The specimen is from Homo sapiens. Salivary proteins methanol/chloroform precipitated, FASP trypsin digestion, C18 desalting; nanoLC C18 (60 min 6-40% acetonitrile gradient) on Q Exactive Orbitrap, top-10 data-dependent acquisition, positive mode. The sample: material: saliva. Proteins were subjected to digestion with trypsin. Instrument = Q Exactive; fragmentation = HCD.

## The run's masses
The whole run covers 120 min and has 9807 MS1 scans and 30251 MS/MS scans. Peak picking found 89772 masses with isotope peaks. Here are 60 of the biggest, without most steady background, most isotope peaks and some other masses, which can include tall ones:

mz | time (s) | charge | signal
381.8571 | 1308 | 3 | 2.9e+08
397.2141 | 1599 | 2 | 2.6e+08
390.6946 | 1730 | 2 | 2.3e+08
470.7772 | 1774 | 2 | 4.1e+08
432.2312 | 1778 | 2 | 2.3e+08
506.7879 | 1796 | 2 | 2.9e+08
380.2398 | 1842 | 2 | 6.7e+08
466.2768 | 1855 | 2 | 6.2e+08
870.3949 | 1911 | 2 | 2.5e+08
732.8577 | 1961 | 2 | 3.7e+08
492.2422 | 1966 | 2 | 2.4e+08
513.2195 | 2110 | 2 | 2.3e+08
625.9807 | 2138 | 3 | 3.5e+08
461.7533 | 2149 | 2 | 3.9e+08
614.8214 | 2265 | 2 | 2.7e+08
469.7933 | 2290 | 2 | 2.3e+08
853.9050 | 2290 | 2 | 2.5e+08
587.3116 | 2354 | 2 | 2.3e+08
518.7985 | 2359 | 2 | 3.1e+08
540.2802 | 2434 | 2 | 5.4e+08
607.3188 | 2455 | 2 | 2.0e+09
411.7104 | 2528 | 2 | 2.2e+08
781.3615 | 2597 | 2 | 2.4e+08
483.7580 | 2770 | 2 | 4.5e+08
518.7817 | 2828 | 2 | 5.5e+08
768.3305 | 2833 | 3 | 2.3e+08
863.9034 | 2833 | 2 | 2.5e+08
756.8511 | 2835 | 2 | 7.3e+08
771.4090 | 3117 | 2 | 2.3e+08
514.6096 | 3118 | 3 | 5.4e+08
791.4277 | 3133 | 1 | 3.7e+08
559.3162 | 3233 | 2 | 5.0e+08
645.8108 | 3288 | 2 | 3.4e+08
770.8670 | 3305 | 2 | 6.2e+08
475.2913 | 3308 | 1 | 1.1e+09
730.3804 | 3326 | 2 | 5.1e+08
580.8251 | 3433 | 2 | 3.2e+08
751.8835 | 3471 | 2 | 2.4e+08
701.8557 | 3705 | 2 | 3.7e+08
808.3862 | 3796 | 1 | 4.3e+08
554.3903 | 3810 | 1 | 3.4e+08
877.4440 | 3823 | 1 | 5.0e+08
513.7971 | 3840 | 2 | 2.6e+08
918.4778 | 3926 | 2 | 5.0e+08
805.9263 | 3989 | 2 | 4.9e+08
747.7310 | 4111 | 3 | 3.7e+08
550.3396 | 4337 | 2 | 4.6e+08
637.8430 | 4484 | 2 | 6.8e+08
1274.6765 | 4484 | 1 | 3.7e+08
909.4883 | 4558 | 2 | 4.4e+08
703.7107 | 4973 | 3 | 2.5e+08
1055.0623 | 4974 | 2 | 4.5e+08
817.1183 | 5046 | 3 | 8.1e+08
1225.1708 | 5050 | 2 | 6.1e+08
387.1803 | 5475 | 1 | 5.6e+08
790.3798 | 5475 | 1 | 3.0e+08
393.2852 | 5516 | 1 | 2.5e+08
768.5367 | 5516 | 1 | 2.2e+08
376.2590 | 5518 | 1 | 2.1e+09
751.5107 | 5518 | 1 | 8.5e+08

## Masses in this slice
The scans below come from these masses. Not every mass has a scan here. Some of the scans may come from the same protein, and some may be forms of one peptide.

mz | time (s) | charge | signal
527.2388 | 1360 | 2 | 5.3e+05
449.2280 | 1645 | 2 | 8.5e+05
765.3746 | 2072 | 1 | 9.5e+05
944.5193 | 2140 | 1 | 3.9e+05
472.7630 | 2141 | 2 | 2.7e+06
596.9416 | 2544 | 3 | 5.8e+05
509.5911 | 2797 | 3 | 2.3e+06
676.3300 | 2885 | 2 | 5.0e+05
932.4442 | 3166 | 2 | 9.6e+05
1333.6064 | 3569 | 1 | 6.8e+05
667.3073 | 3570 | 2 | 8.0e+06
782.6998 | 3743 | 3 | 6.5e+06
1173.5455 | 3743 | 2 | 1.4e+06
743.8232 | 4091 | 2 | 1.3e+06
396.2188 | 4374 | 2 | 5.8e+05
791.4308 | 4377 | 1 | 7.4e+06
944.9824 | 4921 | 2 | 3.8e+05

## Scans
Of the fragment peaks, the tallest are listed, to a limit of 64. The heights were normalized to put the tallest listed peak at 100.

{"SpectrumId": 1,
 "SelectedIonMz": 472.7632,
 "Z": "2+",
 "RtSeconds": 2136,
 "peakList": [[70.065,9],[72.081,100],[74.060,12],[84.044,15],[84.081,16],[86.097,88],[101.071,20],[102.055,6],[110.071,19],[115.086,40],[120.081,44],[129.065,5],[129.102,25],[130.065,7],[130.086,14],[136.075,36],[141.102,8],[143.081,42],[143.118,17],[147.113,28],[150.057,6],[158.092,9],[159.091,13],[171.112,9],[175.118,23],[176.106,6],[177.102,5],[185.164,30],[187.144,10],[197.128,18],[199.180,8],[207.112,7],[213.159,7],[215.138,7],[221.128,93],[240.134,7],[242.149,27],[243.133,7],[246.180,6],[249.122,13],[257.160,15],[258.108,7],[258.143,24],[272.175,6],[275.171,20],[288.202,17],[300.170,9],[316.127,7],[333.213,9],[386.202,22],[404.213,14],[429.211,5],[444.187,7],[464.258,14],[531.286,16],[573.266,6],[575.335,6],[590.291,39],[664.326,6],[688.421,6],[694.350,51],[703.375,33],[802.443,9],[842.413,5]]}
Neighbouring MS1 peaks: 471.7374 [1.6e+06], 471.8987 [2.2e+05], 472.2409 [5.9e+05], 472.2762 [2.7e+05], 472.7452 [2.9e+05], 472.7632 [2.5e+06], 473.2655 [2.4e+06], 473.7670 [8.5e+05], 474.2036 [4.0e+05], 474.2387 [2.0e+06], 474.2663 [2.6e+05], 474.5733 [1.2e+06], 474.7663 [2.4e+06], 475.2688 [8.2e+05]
Interpreted peaks: immonium V at 72.08, immonium E-H2O at 84.04, immonium K-NH3 at 84.08, immonium L/I at 86.10, immonium Q at 101.07, immonium E at 102.06, a2 at 115.09, y1-H2O at 129.10, y1-NH3 at 130.09, b2 at 143.08, internal AV-CO at 143.12, y1 at 147.11, immonium W at 159.09, internal AV at 171.11, internal VL-CO at 185.16, internal VL at 213.16, b3 at 242.15, y2-H2O at 257.16, internal EQ at 258.11, y2-NH3 at 258.14, internal LW-CO at 272.18, y2 at 275.17, internal LW at 300.17, internal WE at 316.13, y3-H2O at 386.20, y3 at 404.21, internal LWE at 429.21, internal WEQ at 444.19, y4-NH3 at 573.27, y4 at 590.29, y5 at 703.38, y6 at 802.44
Candidates, best first:
1) AAVLWEQK	firm
Source protein: All-trans-retinol dehydrogenase [NAD(+)] ADH7 (ADH7, P40394)

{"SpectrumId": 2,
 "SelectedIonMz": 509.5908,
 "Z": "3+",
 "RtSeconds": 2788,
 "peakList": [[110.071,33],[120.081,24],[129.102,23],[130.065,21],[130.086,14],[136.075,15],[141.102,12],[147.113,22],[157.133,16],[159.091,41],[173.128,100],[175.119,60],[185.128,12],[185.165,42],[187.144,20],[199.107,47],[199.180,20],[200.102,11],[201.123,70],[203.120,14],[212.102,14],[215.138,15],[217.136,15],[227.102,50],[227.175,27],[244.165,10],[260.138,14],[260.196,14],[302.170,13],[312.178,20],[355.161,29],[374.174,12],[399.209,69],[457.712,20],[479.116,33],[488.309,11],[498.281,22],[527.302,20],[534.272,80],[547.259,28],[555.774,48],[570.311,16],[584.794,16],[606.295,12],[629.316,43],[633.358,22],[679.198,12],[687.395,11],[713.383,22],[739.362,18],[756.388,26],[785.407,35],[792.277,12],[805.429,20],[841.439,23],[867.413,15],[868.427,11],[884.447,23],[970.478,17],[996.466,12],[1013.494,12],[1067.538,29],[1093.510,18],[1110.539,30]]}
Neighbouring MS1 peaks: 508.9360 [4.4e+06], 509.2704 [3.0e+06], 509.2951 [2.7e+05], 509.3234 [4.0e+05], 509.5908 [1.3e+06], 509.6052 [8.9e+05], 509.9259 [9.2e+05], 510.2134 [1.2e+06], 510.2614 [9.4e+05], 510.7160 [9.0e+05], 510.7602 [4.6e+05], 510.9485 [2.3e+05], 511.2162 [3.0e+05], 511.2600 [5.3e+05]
Interpreted peaks: immonium H at 110.07, a2 at 157.13, immonium W at 159.09, y1 at 175.12, b2 at 185.13, y2 at 312.18, y3 at 399.21, y4 at 498.28, y5 at 629.32, y7 at 785.41, b11-NH3 at 1110.54
Candidates, best first:
1) LAQANGWGVMVSHR isolated at M+1	good
Source protein: Alpha-enolase (ENO1, P06733)

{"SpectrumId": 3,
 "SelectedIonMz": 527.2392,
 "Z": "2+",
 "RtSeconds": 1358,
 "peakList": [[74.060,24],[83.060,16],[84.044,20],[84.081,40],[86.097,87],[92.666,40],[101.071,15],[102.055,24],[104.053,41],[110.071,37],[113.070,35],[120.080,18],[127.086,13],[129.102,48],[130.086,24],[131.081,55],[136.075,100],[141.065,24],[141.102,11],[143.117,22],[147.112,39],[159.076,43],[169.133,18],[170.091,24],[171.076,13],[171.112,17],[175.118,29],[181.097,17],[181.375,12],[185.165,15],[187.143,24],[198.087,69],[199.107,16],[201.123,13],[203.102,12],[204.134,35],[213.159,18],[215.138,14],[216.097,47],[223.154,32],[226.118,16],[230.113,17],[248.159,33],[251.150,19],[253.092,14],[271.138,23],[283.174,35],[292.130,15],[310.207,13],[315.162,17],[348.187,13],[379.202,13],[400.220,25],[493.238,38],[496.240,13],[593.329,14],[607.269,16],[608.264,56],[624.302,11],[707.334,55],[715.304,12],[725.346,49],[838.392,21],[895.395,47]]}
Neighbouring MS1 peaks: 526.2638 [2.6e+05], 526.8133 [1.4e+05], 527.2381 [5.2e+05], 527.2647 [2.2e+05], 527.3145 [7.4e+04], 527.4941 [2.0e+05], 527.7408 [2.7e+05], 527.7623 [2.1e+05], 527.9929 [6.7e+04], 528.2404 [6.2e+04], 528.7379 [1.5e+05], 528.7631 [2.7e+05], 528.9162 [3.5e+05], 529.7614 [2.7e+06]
Interpreted peaks: immonium T at 74.06, immonium K-NH3 at 84.08, immonium M at 104.05, y1-H2O at 129.10, y1-NH3 at 130.09, a2 at 131.08, b2-H2O at 141.07, y1 at 147.11, b2 at 159.08, b3-H2O at 198.09, b3 at 216.10, y2 at 248.16, y3 at 379.20, y4 at 493.24, y5 at 608.26, y6 at 707.33, y8 at 895.40
Candidates, best first:
1) ASGMVDNMTK	firm
Source protein: Leukocyte elastase inhibitor (SERPINB1, P30740)

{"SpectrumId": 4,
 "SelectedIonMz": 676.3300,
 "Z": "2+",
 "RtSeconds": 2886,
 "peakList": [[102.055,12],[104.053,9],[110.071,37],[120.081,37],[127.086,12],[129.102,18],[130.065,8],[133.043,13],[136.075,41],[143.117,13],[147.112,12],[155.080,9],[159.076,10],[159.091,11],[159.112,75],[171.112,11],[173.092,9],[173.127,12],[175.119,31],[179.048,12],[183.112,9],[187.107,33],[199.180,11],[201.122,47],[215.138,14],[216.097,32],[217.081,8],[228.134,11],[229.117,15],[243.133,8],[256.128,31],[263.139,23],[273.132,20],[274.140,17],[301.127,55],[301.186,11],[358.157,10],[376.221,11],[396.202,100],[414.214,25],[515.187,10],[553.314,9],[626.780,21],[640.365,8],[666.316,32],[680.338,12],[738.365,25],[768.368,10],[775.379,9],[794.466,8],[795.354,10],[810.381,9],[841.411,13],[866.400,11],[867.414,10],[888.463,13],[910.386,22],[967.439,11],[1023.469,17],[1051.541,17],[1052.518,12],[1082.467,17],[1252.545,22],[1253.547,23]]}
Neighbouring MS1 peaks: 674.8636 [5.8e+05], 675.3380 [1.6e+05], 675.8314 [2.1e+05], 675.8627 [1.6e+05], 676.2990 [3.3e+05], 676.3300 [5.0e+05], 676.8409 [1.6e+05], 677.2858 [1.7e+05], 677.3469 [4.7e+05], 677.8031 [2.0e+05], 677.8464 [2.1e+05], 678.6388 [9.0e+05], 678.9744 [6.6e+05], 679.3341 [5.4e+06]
Interpreted peaks: immonium Y at 136.08, b2 at 159.08, y1 at 175.12, b3 at 216.10, y5 at 680.34, y6 at 795.35, y7 at 910.39, y8 at 1023.47
Candidates, best first:
1) SAGLIDDNDLYR	good
Source protein: Ubiquitin-conjugating enzyme E2 G1 (UBE2G1, P62253)

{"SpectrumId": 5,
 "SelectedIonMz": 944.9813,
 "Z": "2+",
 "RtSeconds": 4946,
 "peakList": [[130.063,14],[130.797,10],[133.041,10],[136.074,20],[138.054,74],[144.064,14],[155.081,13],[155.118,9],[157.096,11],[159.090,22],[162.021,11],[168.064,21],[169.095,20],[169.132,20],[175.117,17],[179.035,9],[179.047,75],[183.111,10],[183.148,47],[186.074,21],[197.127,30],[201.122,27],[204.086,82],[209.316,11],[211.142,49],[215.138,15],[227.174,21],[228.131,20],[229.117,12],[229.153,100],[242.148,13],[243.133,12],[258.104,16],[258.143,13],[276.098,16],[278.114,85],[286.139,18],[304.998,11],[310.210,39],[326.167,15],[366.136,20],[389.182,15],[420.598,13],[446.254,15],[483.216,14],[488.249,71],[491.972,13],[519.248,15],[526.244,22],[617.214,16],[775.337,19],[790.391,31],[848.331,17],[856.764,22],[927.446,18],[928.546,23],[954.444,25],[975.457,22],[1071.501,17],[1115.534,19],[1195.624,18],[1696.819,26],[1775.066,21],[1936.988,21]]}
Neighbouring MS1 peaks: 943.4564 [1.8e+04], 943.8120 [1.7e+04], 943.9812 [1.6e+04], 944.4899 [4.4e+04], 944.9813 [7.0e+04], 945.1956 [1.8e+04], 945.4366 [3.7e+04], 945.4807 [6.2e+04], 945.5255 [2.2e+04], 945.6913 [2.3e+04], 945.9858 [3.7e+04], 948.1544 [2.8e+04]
Interpreted peaks: no ion series assigned
Candidates, best first: unassigned

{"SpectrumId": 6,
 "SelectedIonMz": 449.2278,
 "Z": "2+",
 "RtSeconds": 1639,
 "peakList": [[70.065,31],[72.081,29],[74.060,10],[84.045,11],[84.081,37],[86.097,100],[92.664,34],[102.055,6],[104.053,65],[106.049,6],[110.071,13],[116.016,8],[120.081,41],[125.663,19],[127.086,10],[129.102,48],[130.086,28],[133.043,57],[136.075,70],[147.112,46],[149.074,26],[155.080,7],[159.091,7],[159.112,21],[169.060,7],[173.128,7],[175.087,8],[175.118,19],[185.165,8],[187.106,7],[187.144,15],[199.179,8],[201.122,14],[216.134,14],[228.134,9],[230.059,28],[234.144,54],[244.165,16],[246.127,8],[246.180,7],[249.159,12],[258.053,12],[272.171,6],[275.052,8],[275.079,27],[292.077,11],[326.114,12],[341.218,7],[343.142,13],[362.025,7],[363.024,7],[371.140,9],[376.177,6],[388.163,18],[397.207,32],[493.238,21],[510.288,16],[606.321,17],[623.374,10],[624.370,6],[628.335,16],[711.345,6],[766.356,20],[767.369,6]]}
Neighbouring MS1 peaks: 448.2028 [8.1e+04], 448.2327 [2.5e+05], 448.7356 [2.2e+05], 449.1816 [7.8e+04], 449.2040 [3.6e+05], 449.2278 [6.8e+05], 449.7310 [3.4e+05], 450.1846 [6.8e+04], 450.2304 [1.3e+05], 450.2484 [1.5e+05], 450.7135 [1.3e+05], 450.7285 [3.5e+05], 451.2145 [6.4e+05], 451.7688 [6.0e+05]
Interpreted peaks: immonium K-NH3 at 84.08, immonium L/I at 86.10, y1-H2O at 129.10, y1-NH3 at 130.09, a1 at 133.04, immonium Y at 136.08, y1 at 147.11, y2-H2O at 216.13, y2 at 234.14, b2-NH3 at 258.05, b2 at 275.08, internal NLL at 341.22, b3-NH3 at 371.14, b3 at 388.16, y3 at 397.21, y4 at 510.29, y5 at 623.37
Candidates, best first:
1) C[+57.0215]NLLYSK	firm
Source protein: Serine protease 27 (PRSS27, Q9BQR3)

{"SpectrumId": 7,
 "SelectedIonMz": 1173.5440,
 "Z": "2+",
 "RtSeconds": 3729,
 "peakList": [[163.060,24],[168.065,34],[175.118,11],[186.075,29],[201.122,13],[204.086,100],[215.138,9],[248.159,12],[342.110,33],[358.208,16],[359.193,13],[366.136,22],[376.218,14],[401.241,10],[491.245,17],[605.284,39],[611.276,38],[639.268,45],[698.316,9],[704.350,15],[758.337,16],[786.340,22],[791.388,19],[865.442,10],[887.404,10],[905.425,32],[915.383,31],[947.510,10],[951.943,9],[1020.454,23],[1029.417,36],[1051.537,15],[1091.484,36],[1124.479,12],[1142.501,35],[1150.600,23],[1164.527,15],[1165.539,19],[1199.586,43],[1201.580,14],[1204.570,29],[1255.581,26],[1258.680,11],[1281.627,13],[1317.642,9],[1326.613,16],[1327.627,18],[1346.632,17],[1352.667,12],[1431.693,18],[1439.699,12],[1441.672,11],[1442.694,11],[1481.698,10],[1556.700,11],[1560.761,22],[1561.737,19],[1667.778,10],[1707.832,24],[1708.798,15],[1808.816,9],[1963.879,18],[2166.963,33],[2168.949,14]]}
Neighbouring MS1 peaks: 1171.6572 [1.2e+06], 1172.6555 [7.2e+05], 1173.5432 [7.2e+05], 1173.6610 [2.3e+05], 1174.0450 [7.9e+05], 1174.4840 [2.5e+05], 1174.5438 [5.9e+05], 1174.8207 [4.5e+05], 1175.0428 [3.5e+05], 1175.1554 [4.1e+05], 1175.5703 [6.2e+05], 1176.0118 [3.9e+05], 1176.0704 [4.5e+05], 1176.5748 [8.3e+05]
Interpreted peaks: a2 at 201.12, internal LT at 215.14, y2 at 248.16, y3-H2O at 358.21, y3-NH3 at 359.19, y3 at 376.22, y4 at 491.25, y5 at 605.28, a6 at 611.28, b6 at 639.27, y6 at 704.35, a7 at 758.34, b7 at 786.34, y7 at 791.39, y8-H2O at 887.40, y8 at 905.43, b8 at 915.38, y9 at 1020.45, b9 at 1029.42, y10 at 1091.48, b10-H2O at 1124.48, b10 at 1142.50, precursor-H2O++ at 1164.53, y11 at 1204.57, b11 at 1255.58, y12 at 1317.64, b12 at 1326.61, b12 iso1 at 1327.63, y13 at 1431.69, b13 at 1441.67, y14 at 1560.76, y15 at 1707.83
Candidates, best first:
1) DLTDGHFENILADNSVNDQTK	firm
Source protein: Serpin B5 (SERPINB5, P36952)

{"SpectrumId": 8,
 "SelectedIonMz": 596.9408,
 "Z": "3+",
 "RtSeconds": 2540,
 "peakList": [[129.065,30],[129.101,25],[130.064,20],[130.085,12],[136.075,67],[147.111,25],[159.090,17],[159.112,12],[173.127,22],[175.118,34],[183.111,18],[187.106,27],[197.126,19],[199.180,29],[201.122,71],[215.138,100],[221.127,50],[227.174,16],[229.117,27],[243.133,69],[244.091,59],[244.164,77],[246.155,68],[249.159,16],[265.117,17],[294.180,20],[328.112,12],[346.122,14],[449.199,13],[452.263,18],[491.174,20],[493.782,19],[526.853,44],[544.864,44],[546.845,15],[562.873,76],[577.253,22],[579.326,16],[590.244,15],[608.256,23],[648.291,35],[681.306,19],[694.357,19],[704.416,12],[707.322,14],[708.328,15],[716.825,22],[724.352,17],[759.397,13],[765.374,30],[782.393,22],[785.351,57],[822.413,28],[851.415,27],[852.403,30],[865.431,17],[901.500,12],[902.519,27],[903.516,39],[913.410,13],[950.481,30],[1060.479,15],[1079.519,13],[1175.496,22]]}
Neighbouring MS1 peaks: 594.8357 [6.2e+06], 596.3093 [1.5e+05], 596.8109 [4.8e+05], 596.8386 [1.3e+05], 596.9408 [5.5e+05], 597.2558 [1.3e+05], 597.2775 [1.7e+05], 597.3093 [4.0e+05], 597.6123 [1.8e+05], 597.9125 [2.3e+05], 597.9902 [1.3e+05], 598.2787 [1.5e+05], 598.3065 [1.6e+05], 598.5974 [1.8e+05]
Interpreted peaks: b2 at 129.07, y1 at 175.12, b3 at 244.09, y2 at 246.16, internal SVDF at 449.20, y5 at 577.25, y6 at 648.29, y12++ at 681.31, y13++ at 716.83, y7 at 785.35, y8 at 913.41, y9 at 1060.48, y10 at 1175.50
Candidates, best first:
1) GADLASVDFQHASEDAR	firm
Source protein: Leukocyte elastase inhibitor (SERPINB1, P30740)

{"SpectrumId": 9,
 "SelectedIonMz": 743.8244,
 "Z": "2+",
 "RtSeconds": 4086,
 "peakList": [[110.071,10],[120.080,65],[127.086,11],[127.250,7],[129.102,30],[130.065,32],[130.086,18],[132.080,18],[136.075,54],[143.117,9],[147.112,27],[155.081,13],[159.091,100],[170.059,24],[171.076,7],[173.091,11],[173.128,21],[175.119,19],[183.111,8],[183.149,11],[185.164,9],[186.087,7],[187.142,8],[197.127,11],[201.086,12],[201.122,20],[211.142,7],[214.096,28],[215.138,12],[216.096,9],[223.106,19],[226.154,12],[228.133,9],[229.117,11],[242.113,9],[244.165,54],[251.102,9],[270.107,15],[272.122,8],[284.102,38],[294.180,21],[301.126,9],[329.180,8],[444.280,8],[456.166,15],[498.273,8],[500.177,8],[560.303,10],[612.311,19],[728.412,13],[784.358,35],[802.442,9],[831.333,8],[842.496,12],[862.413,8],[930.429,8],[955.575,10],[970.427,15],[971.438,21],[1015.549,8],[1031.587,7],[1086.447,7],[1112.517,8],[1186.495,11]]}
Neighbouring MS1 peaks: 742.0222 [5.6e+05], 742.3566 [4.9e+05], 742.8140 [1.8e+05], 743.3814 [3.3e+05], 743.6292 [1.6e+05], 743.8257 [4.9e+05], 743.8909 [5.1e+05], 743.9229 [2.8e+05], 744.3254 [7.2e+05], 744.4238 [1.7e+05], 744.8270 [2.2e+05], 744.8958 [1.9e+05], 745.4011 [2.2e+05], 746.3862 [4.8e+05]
Interpreted peaks: immonium F at 120.08, y1-H2O at 129.10, y1-NH3 at 130.09, y1 at 147.11, immonium W at 159.09, b2-NH3 at 284.10, y2 at 294.18, b2 at 301.13, y4 at 498.27, b4-NH3 at 500.18, y5 at 612.31, y7 at 784.36, y8 at 970.43, y10 at 1186.50
Candidates, best first:
1) WNTDWGDNGFFK	firm
Source protein: Cathepsin B (CTSB, P07858)

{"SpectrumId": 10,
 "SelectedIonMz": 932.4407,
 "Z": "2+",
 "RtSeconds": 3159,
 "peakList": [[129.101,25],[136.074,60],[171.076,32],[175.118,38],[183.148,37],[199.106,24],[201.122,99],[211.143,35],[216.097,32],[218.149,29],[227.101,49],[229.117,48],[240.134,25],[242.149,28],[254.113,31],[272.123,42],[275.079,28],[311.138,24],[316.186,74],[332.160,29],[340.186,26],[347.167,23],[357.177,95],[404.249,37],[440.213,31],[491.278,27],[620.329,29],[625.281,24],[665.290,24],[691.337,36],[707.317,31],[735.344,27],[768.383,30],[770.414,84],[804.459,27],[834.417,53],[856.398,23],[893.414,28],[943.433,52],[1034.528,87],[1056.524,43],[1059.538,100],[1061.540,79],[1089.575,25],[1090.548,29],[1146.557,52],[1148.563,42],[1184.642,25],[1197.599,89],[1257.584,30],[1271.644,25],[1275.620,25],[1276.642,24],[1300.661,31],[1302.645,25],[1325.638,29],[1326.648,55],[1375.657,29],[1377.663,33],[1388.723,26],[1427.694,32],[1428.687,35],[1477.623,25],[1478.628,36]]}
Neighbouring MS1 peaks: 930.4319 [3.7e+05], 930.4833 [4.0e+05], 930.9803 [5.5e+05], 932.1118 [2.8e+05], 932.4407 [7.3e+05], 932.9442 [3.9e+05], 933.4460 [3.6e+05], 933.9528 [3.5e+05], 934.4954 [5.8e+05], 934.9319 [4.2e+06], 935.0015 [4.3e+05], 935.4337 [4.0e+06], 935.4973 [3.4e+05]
Interpreted peaks: y1-H2O at 129.10, immonium Y at 136.07, b2-H2O at 171.08, y2-NH3 at 201.12, y2 at 218.15, b3-H2O at 272.12, y4 at 404.25, y5 at 491.28, y6 at 620.33, y7 at 735.34, y8 at 834.42, y10 at 1034.53, y11 at 1197.60, y12 at 1326.65, y13 at 1427.69, y13 iso1 at 1428.69
Candidates, best first:
1) TSTFTEYTVVDESSVAK	good
Source protein: All-trans-retinol dehydrogenase [NAD(+)] ADH7 (ADH7, P40394)

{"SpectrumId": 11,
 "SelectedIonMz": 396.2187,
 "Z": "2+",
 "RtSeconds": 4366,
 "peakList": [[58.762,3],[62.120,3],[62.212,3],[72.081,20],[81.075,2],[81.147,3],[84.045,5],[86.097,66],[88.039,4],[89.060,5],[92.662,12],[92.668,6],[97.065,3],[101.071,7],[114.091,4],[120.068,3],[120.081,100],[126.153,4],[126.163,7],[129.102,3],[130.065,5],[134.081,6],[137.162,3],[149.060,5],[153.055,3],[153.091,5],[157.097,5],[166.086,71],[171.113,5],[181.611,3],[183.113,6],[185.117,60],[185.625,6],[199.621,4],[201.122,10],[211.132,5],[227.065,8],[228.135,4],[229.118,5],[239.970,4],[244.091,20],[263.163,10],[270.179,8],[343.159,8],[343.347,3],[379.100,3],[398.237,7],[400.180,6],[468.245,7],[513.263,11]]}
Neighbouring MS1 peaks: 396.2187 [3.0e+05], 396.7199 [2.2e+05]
Interpreted peaks: immonium V at 72.08, immonium Q-NH3 at 84.05, immonium L/I at 86.10, immonium D at 88.04, immonium Q at 101.07, immonium F at 120.08, internal GV-CO at 129.10, internal GV at 157.10, y1 at 166.09, b2 at 171.11, internal DL-CO at 201.12, internal VQ at 228.14, internal DL at 229.12, internal QD at 244.09, b3 at 270.18, internal VQD at 343.16, b4 at 398.24, internal GVQD at 400.18, b5 at 513.26
Candidates, best first:
1) LGVQDLF	good
Source protein: Leukocyte elastase inhibitor (SERPINB1, P30740)

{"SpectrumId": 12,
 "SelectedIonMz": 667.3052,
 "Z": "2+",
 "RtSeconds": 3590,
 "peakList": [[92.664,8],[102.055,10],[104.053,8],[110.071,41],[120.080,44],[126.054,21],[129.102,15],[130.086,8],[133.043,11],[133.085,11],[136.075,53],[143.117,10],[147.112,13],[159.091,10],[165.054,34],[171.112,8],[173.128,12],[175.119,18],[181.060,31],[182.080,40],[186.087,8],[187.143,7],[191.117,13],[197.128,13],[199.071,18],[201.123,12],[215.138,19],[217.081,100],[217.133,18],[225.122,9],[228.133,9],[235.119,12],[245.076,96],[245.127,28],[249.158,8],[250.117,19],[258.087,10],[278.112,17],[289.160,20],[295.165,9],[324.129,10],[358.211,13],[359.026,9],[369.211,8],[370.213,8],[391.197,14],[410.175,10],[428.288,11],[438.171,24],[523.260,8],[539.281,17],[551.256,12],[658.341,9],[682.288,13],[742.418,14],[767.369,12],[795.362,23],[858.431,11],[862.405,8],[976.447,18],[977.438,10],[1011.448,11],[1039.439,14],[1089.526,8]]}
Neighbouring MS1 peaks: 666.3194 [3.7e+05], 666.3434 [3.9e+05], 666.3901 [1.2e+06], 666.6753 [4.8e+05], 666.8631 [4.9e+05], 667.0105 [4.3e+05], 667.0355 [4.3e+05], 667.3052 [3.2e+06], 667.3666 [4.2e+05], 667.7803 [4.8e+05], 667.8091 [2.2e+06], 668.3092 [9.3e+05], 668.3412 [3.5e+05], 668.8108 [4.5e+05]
Interpreted peaks: immonium E at 102.06, immonium H at 110.07, immonium F at 120.08, immonium Y at 136.08, y1 at 182.08, a2 at 217.08, b2 at 245.08, y2 at 295.17, internal ADH at 324.13, internal PFI at 358.21, b8-NH3++ at 438.17, y4 at 539.28, y7 at 862.41, y8 at 976.45, a9 at 1011.45, b9 at 1039.44, y9 at 1089.53
Candidates, best first:
1) DELNADHPFIY	firm
Source protein: Serpin B5 (SERPINB5, P36952)

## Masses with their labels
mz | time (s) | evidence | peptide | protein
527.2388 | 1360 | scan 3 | ASGMVDNMTK | SERPINB1
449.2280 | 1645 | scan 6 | C[+57.0215]NLLYSK | PRSS27
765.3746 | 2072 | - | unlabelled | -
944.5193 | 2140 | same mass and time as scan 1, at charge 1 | AAVLWEQK | ADH7
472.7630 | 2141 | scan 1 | AAVLWEQK | ADH7
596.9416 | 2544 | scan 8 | GADLASVDFQHASEDAR | SERPINB1
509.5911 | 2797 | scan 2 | LAQANGWGVMVSHR isolated at M+1 | ENO1
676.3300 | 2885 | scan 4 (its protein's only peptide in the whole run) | SAGLIDDNDLYR | UBE2G1 (rests on one peptide)
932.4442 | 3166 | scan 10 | TSTFTEYTVVDESSVAK | ADH7
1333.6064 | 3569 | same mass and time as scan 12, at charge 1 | DELNADHPFIY | SERPINB5
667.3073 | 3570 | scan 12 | DELNADHPFIY | SERPINB5
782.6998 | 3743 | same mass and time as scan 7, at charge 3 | DLTDGHFENILADNSVNDQTK | SERPINB5
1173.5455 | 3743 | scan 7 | DLTDGHFENILADNSVNDQTK | SERPINB5
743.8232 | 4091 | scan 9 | WNTDWGDNGFFK | CTSB
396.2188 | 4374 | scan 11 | LGVQDLF | SERPINB1
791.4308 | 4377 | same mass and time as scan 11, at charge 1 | LGVQDLF | SERPINB1
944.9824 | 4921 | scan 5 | unlabelled | -

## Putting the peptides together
- Scans 1 and 10: 2 peptides of All-trans-retinol dehydrogenase [NAD(+)] ADH7 (ADH7, P40394). These scans cover residues 24-31 and 155-171 of its 386 residues.
- Scans 3, 8 and 11: 3 peptides of Leukocyte elastase inhibitor (SERPINB1, P30740). These scans cover residues 113-129, 149-158 and 291-297 of its 379 residues.
- Scans 7 and 12: 2 peptides of Serpin B5 (SERPINB5, P36952). These scans cover residues 138-158 and 346-356 of its 375 residues.